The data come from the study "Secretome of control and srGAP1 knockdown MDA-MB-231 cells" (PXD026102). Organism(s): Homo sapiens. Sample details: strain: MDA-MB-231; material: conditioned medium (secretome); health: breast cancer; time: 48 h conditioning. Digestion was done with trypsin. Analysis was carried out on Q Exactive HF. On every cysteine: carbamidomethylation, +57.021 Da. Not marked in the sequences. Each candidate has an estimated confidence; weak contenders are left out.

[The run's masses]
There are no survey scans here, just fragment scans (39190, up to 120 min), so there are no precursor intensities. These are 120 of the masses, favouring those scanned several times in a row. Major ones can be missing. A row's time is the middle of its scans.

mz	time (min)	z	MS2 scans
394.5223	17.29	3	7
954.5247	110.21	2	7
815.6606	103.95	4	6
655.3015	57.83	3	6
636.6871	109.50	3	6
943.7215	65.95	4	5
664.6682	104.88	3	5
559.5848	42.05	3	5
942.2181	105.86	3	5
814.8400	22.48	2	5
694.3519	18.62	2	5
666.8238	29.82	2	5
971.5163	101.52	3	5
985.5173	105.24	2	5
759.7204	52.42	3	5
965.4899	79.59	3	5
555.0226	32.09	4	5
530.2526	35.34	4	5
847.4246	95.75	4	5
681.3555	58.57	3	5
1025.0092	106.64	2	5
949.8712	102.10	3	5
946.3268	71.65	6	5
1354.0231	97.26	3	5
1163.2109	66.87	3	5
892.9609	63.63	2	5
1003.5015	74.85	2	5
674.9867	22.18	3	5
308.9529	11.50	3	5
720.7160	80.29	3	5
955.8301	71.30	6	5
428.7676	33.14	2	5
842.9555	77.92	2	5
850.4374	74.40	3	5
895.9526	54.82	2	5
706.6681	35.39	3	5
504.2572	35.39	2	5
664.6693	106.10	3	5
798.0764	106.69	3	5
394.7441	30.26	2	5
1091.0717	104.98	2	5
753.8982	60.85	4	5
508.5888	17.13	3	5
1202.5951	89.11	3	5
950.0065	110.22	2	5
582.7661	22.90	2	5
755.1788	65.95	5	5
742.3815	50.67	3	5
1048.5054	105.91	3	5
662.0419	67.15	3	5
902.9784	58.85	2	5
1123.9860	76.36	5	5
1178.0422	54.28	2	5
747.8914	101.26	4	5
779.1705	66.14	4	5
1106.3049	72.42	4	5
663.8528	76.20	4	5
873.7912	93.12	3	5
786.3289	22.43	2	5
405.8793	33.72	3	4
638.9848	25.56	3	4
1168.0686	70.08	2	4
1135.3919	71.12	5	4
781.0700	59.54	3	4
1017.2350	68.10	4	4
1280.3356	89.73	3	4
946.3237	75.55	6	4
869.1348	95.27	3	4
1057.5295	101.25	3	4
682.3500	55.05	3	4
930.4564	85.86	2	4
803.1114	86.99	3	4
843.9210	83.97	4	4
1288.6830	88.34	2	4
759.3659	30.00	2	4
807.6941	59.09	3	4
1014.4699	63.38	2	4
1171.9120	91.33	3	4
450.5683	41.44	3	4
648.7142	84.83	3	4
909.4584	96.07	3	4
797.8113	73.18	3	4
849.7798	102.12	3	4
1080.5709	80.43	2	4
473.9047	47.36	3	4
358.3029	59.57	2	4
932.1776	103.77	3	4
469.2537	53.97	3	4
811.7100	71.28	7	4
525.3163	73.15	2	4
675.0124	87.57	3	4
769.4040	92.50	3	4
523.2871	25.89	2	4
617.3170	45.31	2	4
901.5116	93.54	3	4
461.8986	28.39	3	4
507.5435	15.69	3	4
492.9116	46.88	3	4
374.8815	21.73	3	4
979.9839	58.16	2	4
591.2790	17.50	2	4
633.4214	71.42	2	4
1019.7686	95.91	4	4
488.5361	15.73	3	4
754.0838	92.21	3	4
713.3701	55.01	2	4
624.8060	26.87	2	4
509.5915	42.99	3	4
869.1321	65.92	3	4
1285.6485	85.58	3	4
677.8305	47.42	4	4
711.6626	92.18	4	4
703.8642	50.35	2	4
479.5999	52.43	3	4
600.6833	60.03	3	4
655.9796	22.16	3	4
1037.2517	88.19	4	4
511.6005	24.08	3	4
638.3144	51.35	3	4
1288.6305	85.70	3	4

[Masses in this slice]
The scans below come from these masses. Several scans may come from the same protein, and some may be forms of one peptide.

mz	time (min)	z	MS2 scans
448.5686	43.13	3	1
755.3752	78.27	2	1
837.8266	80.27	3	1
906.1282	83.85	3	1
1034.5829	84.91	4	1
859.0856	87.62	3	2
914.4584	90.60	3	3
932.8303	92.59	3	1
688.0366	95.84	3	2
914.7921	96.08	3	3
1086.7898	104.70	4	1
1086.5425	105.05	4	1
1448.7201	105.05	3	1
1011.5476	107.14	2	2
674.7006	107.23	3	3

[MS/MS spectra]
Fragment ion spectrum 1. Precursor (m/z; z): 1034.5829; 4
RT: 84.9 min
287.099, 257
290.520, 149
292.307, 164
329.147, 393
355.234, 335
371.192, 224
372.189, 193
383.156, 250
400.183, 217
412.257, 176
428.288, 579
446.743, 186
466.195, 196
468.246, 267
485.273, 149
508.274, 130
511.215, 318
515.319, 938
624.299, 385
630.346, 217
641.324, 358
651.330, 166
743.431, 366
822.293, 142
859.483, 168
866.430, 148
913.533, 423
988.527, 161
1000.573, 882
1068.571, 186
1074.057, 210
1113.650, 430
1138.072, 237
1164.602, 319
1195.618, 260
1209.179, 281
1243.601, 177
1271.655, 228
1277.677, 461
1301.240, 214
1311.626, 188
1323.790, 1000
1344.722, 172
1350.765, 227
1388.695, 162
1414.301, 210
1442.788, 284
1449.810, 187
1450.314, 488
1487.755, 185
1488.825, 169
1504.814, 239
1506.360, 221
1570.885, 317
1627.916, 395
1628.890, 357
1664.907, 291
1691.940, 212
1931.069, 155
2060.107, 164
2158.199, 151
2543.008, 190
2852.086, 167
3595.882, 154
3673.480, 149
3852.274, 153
Putative peptide: LQLN(deam)GNLQLELAQVLAQERPKLPEDPLLSGLLDSPALK (30%); or LQLNGN(deam)LQLELAQVLAQERPKLPEDPLLSGLLDSPALK (5%)
The peaks do not settle the modification site.
Peak labels, taking the likeliest candidate:
m/z 428.29: y4
m/z 515.32: y5
m/z 630.35: y6
m/z 743.43: y7
m/z 913.53: y9
m/z 1000.57: y10
m/z 1113.65: y11
m/z 1323.79: y13
m/z 1664.91: y16
m/z 1414.30: y26^2+
m/z 1449.81: y27^2+
m/z 1506.36: y28^2+
m/z 1570.89: y29^2+
m/z 355.23: b3
m/z 641.32: b6
m/z 624.30: b6-NH3
m/z 287.10: int. N(deam)GN
m/z 329.15: int. AQE
m/z 371.19: int. QLE
m/z 400.18: int. LN(deam)GN
m/z 412.26: int. LAQV
m/z 1450.31: y27^2+ iso1

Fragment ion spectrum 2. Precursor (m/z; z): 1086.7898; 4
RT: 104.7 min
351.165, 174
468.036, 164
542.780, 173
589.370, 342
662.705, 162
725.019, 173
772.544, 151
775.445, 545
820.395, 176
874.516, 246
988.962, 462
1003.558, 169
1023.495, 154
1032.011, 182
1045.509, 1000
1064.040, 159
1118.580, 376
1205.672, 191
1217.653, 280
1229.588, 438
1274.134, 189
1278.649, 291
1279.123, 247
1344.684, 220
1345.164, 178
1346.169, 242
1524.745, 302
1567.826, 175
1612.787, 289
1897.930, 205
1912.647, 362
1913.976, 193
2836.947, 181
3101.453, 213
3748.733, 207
Putative peptide: AIEDTRPAGCAEQLVHNNLPTTSVIMCFVDEVWSTLLR with an M+1 precursor (90%)
Peak labels:
m/z 589.37: y5
m/z 775.45: y6
m/z 874.52: y7
m/z 1003.56: y8
m/z 1118.58: y9
m/z 1217.65: y10
m/z 1524.75: y12
m/z 988.96: b18^2+
m/z 1045.51: b19^2+
m/z 1344.68: b25^2+
m/z 1229.59: b23-H2O^2+
m/z 1279.12: b24-H2O^2+

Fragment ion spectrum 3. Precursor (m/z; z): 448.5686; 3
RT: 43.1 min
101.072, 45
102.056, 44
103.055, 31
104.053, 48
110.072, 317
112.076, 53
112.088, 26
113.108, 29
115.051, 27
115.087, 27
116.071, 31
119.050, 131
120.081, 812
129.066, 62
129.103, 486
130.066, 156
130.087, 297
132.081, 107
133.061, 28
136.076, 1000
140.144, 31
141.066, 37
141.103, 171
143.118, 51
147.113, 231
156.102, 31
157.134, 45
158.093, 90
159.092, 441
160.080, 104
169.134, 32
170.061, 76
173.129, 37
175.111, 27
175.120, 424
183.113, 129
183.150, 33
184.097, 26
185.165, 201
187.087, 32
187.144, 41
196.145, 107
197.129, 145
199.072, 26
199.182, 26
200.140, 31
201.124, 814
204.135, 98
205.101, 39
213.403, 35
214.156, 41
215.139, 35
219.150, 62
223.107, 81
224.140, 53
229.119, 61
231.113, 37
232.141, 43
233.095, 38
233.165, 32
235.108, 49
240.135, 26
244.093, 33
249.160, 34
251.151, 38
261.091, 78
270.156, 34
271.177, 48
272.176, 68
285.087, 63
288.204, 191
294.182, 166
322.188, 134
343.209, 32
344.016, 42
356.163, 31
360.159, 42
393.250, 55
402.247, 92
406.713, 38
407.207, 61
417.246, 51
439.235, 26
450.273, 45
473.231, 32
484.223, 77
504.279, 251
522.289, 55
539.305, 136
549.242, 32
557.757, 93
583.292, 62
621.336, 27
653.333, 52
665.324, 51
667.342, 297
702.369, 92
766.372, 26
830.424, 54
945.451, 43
Putative peptide: VLWDQYHNLR (99%)
Peak labels:
m/z 175.12: y1
m/z 288.20: y2
m/z 402.25: y3
m/z 539.31: y4
m/z 270.16: y4^2+
m/z 702.37: y5
m/z 830.42: y6
m/z 945.45: y7
m/z 473.23: y7^2+
m/z 158.09: y1-NH3
m/z 271.18: y2-NH3
m/z 407.21: y6-NH3^2+
m/z 557.76: y8-NH3^2+
m/z 185.17: a2
m/z 101.07: Q immonium
m/z 110.07: H immonium
m/z 112.09: R-NH3 immonium
m/z 136.08: Y immonium
m/z 159.09: W immonium

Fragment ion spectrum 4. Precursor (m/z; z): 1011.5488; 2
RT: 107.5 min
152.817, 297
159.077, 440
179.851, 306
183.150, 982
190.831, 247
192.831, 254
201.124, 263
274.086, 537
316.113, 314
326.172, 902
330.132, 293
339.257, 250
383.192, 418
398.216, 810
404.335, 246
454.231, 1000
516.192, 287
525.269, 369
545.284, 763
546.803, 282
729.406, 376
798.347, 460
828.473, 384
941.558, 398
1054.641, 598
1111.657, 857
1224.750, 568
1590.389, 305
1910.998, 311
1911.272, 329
Putative peptide: YTGYGNAAGLLAARGLLAGGR (60%)
Peak labels:
m/z 941.56: y10
m/z 1054.64: y11
m/z 1224.75: y13
m/z 798.35: b8

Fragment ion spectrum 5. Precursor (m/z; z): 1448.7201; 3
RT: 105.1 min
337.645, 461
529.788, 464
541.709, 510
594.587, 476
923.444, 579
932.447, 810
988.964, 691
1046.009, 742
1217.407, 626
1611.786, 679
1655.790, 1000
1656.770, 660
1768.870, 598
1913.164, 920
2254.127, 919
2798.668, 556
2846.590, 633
Putative peptide: AIEDTRPAGCAEQLVHNNLPTTSVIMCFVDEVWSTLLR with an M+1 precursor (50%); or AIEDTRPAGCAEQLVHN(deam)NLPTTSVIMCFVDEVWSTLLR (10%)
The 1 Da shift has two readings: isotope or deamidation.
Peak labels, taking the likeliest candidate:
m/z 1655.79: y13
m/z 1768.87: y14
m/z 2254.13: y19
m/z 1611.79: b15
m/z 988.96: b18^2+

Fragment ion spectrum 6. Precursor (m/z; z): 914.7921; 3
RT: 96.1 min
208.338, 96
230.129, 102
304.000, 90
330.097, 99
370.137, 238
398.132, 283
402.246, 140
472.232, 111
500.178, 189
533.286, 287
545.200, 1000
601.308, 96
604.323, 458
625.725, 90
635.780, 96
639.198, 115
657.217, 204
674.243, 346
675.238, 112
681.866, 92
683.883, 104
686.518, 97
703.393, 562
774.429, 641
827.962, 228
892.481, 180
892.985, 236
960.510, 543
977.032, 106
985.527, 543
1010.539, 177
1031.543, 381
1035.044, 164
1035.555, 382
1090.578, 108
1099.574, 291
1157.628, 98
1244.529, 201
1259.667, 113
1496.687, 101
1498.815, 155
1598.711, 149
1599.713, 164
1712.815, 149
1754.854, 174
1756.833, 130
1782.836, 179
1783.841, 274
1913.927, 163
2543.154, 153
Putative peptide: (pyro)-QGDNFEVWERPLSGLAWAVAMINR (99%)
Peak labels:
m/z 402.25: y3
m/z 533.29: y4
m/z 604.32: y5
m/z 703.39: y6
m/z 774.43: y7
m/z 960.51: y8
m/z 1031.54: y9
m/z 1498.82: y14
m/z 827.96: y15^2+
m/z 892.48: y16^2+
m/z 985.53: y17^2+
m/z 1035.04: y18^2+
m/z 1099.57: y19^2+
m/z 398.13: b4
m/z 545.20: b5
m/z 674.24: b6
m/z 1244.53: b10
m/z 1598.71: b14
m/z 1782.84: b16
m/z 1090.58: y19-H2O^2+
m/z 657.22: b6-NH3
m/z 370.14: a4
m/z 1754.85: a16
m/z 472.23: int. WER
m/z 892.99: y16^2+ iso1
m/z 1599.71: b14 iso1
m/z 1783.84: b16 iso1

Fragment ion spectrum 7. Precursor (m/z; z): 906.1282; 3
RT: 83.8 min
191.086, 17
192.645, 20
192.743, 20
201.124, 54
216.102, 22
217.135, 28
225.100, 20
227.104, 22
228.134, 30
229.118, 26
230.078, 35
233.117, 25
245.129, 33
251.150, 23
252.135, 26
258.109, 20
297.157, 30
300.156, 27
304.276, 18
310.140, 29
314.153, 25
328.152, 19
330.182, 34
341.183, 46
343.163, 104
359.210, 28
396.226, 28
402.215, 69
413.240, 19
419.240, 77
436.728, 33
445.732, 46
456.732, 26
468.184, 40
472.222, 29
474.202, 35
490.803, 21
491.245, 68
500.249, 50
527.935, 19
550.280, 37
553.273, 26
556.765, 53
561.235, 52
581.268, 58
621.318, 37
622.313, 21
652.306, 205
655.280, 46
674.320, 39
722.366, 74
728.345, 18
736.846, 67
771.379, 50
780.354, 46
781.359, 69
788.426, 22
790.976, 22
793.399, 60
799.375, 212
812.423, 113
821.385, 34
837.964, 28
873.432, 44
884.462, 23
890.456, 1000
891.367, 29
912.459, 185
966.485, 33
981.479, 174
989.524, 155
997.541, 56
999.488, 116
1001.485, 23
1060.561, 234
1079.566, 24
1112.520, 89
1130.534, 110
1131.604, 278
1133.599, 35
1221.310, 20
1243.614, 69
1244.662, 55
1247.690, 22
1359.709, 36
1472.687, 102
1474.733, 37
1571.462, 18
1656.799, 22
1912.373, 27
Putative peptide: HSQDLAFLSMLNDIAAVPATAMPFR (99%)
Peak labels:
m/z 419.24: y3
m/z 550.28: y4
m/z 621.32: y5
m/z 722.37: y6
m/z 793.40: y7
m/z 890.46: y8
m/z 445.73: y8^2+
m/z 989.52: y9
m/z 1060.56: y10
m/z 1131.60: y11
m/z 1359.71: y13
m/z 225.10: b2
m/z 468.18: b4
m/z 581.27: b5
m/z 652.31: b6
m/z 799.38: b7
m/z 912.46: b8
m/z 456.73: b8^2+
m/z 999.49: b9
m/z 500.25: b9^2+
m/z 1130.53: b10
m/z 1243.61: b11
m/z 622.31: b11^2+
m/z 1472.69: b13
m/z 736.85: b13^2+
m/z 1656.80: b15
m/z 402.22: y3-NH3
m/z 873.43: y8-NH3
m/z 436.73: y8-H2O^2+
m/z 781.36: b7-H2O
m/z 981.48: b9-H2O
m/z 491.25: b9-H2O^2+
m/z 1112.52: b10-H2O
m/z 556.77: b10-H2O^2+
m/z 553.27: a5
m/z 771.38: a7
m/z 884.46: a8
m/z 201.12: int. LS
m/z 217.14: int. PF-CO
m/z 228.13: int. LN
m/z 229.12: int. DL
m/z 230.08: int. ND
m/z 245.13: int. PF
m/z 300.16: int. DLA
m/z 341.18: int. PATA
m/z 343.16: int. LND
m/z 472.22: int. PATAM
m/z 474.20: int. MLND

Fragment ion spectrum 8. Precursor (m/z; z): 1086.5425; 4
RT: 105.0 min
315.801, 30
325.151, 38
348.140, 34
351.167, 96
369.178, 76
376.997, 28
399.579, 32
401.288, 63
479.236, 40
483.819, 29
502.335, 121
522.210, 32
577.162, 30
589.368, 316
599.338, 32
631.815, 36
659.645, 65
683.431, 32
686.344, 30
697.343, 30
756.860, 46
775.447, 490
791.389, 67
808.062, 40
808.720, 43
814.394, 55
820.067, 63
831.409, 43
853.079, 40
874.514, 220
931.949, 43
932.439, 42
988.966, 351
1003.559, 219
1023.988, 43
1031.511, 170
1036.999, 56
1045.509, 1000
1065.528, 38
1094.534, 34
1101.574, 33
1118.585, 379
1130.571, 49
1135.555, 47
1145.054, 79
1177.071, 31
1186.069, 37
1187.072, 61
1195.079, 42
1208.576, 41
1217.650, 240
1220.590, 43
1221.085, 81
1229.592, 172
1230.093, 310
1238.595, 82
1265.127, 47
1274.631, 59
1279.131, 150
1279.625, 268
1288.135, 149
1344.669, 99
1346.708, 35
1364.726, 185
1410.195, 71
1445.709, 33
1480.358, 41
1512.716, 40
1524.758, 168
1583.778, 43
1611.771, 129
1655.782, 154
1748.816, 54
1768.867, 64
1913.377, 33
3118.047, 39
Putative peptide: AIEDTRPAGCAEQLVHNNLPTTSVIMCFVDEVWSTLLR (99%)
Peak labels:
m/z 401.29: y3
m/z 502.34: y4
m/z 589.37: y5
m/z 775.45: y6
m/z 874.51: y7
m/z 1003.56: y8
m/z 1118.59: y9
m/z 1217.65: y10
m/z 1364.73: y11
m/z 1524.76: y12
m/z 1655.78: y13
m/z 1768.87: y14
m/z 686.34: b6
m/z 1512.72: b14
m/z 756.86: b14^2+
m/z 1611.77: b15
m/z 1748.82: b16
m/z 931.95: b17^2+
m/z 988.97: b18^2+
m/z 659.65: b18^3+
m/z 1045.51: b19^2+
m/z 697.34: b19^3+
m/z 1195.08: b22^2+
m/z 1238.60: b23^2+
m/z 1288.14: b24^2+
m/z 1344.67: b25^2+
m/z 1410.20: b26^2+
m/z 1101.57: y9-NH3
m/z 1346.71: y11-H2O
m/z 1037.00: b19-NH3^2+
m/z 1135.56: b21-H2O^2+
m/z 1186.07: b22-H2O^2+
m/z 1229.59: b23-H2O^2+
m/z 1230.09: b23-NH3^2+
m/z 1279.13: b24-H2O^2+
m/z 1279.63: b24-NH3^2+
m/z 1583.78: a15
m/z 479.24: int. HNNL
m/z 599.34: int. PTTSVI

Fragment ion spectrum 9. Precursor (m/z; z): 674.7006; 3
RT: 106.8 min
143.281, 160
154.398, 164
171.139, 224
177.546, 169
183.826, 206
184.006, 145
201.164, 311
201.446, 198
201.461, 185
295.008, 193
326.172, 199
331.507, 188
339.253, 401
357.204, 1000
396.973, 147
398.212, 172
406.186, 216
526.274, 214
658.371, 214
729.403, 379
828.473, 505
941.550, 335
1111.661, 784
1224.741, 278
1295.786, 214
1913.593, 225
Putative peptide: YTGYGNAAGLLAARGLLAGGR (60%)
Peak labels:
m/z 941.55: y10
m/z 1224.74: y13
m/z 1295.79: y14

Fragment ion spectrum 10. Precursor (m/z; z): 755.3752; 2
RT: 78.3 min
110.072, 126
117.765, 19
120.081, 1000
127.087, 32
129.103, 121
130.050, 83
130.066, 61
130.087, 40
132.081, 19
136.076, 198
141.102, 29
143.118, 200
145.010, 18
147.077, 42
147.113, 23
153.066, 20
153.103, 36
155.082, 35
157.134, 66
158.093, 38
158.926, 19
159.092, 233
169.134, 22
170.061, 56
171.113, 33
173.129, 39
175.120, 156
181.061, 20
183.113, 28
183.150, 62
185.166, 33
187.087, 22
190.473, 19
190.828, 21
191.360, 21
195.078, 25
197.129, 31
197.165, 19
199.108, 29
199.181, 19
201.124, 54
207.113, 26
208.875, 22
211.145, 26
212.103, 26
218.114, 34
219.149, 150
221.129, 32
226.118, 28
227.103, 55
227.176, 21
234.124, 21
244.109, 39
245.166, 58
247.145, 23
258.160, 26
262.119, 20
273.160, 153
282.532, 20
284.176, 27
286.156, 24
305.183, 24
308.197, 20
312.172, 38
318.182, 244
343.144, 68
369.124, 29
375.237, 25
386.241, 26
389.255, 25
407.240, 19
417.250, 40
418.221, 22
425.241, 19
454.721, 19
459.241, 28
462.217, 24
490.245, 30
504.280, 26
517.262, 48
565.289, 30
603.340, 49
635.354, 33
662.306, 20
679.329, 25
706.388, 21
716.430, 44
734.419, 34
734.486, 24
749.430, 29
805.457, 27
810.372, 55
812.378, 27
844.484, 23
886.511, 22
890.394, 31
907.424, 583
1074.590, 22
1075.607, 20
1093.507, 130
Putative peptide: GIFVWPMNFGWR (90%)
Peak labels:
m/z 175.12: y1
m/z 418.22: y3
m/z 565.29: y4
m/z 679.33: y5
m/z 810.37: y6
m/z 907.42: y7
m/z 1093.51: y8
m/z 171.11: b2
m/z 318.18: b3
m/z 417.25: b4
m/z 158.09: y1-NH3
m/z 662.31: y5-NH3
m/z 890.39: y7-NH3
m/z 153.10: b2-H2O
m/z 143.12: a2
m/z 389.26: a4
m/z 219.15: int. FV-CO
m/z 234.12: int. NF-CO
m/z 244.11: int. GW
m/z 247.15: int. FV
m/z 258.16: int. VW-CO
m/z 262.12: int. NF
m/z 286.16: int. VW
m/z 343.14: int. PMN
m/z 120.08: F immonium
m/z 159.09: W immonium

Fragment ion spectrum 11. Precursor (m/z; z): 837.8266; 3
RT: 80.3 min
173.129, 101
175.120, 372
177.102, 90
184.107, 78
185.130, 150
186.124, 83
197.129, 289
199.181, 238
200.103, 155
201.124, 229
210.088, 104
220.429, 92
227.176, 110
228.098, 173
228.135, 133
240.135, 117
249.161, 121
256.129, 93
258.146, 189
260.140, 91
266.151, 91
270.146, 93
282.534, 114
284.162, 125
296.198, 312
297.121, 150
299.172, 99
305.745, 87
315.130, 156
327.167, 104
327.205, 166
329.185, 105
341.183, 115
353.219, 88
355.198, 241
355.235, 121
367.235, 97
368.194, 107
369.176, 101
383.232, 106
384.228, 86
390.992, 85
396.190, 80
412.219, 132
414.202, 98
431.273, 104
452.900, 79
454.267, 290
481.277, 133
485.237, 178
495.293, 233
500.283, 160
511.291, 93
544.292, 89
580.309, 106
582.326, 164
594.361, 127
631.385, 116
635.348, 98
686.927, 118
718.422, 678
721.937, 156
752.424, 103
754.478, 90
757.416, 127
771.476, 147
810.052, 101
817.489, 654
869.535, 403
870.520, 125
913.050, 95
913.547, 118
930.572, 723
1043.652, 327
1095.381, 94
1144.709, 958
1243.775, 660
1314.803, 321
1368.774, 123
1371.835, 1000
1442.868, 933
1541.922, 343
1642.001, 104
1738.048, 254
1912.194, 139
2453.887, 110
Putative peptide: ALSGTSVASPVVAGAVTLLVSTVQKR (99%)
Peak labels:
m/z 175.12: y1
m/z 431.27: y3
m/z 631.39: y5
m/z 718.42: y6
m/z 817.49: y7
m/z 930.57: y8
m/z 1043.65: y9
m/z 1144.71: y10
m/z 1243.78: y11
m/z 1314.80: y12
m/z 1371.84: y13
m/z 1442.87: y14
m/z 721.94: y14^2+
m/z 1541.92: y15
m/z 771.48: y15^2+
m/z 1738.05: y17
m/z 869.54: y17^2+
m/z 913.05: y18^2+
m/z 185.13: b2
m/z 329.19: b4
m/z 913.55: y8-NH3
m/z 412.22: b5-H2O
m/z 173.13: int. LS-CO
m/z 197.13: int. PV
m/z 199.18: int. LL-CO
m/z 200.10: int. AGA
m/z 201.12: int. LS
m/z 227.18: int. LL
m/z 228.14: int. VQ
m/z 240.14: int. LSG-H2O
m/z 256.13: int. ASP
m/z 258.15: int. LSG
m/z 266.15: int. SPV-H2O
m/z 284.16: int. SPV
m/z 296.20: int. PVV
m/z 299.17: int. VAGA
m/z 327.21: int. VVAG
m/z 355.20: int. VASP
m/z 367.24: int. PVVA
m/z 383.23: int. SPVV
m/z 495.29: int. PVVAGA

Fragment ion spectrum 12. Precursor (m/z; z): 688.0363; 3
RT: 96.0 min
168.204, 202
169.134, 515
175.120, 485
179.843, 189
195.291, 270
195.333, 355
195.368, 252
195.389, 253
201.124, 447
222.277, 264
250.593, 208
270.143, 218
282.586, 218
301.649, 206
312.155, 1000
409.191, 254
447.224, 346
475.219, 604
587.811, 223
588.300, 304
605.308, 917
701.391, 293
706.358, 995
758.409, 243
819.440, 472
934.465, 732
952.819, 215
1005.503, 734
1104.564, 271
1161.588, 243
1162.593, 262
Putative peptide: VTPVDYLLGVADLTGELMR (99%)
Peak labels:
m/z 175.12: y1
m/z 605.31: y5
m/z 706.36: y6
m/z 819.44: y7
m/z 934.47: y8
m/z 1005.50: y9
m/z 1104.56: y10
m/z 1161.59: y11
m/z 201.12: b2
m/z 312.16: int. PVD
m/z 475.22: int. PVDY
m/z 588.30: int. PVDYL
m/z 701.39: int. PVDYLL
m/z 1162.59: y11 iso1

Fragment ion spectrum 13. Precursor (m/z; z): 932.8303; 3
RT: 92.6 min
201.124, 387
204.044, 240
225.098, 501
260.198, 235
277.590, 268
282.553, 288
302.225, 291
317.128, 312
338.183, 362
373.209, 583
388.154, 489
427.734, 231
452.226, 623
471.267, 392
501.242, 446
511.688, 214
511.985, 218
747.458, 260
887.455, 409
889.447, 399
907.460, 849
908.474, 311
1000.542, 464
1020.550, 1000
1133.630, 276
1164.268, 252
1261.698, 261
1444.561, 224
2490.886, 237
Putative peptide: SHINPTGTVLLQLENTMQMSLKDLL (90%)
Peak labels:
m/z 225.10: b2
m/z 338.18: b3
m/z 452.23: b4
m/z 907.46: b9
m/z 1020.55: b10
m/z 1133.63: b11
m/z 1261.70: b12
m/z 889.45: b9-H2O

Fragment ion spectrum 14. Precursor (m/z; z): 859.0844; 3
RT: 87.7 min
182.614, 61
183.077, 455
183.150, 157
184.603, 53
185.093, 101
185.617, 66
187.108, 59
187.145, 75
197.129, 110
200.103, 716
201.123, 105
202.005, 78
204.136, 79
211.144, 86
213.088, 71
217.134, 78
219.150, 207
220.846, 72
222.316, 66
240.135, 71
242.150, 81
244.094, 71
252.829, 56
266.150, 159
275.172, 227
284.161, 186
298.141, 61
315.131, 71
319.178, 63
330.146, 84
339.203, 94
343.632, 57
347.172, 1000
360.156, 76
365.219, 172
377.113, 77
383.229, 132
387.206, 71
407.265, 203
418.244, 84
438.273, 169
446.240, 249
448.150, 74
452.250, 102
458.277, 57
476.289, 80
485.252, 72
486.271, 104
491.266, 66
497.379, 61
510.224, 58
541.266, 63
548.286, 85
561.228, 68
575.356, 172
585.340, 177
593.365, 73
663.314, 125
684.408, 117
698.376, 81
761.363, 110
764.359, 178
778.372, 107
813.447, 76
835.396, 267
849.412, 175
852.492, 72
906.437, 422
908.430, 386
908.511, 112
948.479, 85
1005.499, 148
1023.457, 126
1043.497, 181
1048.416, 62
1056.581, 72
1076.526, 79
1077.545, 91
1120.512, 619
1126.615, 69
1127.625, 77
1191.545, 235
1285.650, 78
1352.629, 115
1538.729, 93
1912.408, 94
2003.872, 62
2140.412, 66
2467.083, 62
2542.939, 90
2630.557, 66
Putative peptide: FPAAVVVEDDLEVAPDFFEYFR (99%)
Peak labels:
m/z 485.25: y3
m/z 761.36: y5
m/z 908.43: y6
m/z 1023.46: y7
m/z 1120.51: y8
m/z 1191.55: y9
m/z 387.21: b4
m/z 486.27: b5
m/z 585.34: b6
m/z 684.41: b7
m/z 813.45: b8
m/z 1043.50: b10
m/z 217.13: a2
m/z 458.28: a5

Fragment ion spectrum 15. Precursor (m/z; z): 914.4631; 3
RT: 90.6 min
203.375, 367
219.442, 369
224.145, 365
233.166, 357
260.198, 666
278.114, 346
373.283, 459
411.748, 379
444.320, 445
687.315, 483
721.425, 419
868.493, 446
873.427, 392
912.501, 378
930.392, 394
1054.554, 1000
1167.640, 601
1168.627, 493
Putative peptide: VFTNNQVSYTSWFLDAFNYAILK (90%)
Peak labels:
m/z 260.20: y2
m/z 373.28: y3
m/z 444.32: y4
m/z 721.43: y6
m/z 868.49: y7
m/z 1054.55: y9
m/z 1167.64: y10
m/z 687.32: b6-NH3
m/z 278.11: int. NY

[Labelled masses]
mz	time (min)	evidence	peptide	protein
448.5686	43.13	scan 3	VLWDQYHNLR	MBTPS1
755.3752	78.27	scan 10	GIFVWPMNFGWR	GALNT5
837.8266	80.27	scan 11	ALSGTSVASPVVAGAVTLLVSTVQKR	MBTPS1
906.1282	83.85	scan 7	HSQDLAFLSMLNDIAAVPATAMPFR	FASN
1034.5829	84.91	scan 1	LQLN(deam)GNLQLELAQVLAQERPKLPEDPLLSGLLDSPALK (only a guess)	FASN, if the peptide is right
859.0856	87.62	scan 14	FPAAVVVEDDLEVAPDFFEYFR	MGAT1
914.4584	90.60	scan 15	VFTNNQVSYTSWFLDAFNYAILK	MBTPS1
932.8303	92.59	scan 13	SHINPTGTVLLQLENTMQMSLKDLL	GLA
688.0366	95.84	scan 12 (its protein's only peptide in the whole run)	VTPVDYLLGVADLTGELMR	TSNAX (rests on one peptide)
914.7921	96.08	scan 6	(pyro)-QGDNFEVWERPLSGLAWAVAMINR	GLA
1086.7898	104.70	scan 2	AIEDTRPAGCAEQLVHNNLPTTSVIMCFVDEVWSTLLR with an M+1 precursor	GALNT5
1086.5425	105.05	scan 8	AIEDTRPAGCAEQLVHNNLPTTSVIMCFVDEVWSTLLR	GALNT5
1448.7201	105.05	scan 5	AIEDTRPAGCAEQLVHNNLPTTSVIMCFVDEVWSTLLR with an M+1 precursor (uncertain)	GALNT5, if the peptide is right
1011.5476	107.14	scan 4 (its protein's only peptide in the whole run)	YTGYGNAAGLLAARGLLAGGR (uncertain)	RIC8B, if the peptide is right (rests on one peptide)
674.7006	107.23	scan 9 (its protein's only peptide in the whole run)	YTGYGNAAGLLAARGLLAGGR (uncertain)	RIC8B, if the peptide is right (rests on one peptide)

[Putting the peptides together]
- Scans 2, 8 and 10: 2 peptides of Polypeptide N-acetylgalactosaminyltransferase 5 (GALNT5, Q7Z7M9). These scans cover residues 477-514 and 636-647 of its 940 residues. Scan 5 may belong here too.
- Scans 3, 11 and 15: 3 peptides of Membrane-bound transcription factor site-1 protease (MBTPS1, Q14703). These scans cover residues 277-299, 409-434 and 623-632 of its 1052 residues.
- Scans 6 and 13: 2 peptides of Alpha-galactosidase A (GLA, P06280). These scans cover residues 333-356 and 405-429 of its 429 residues.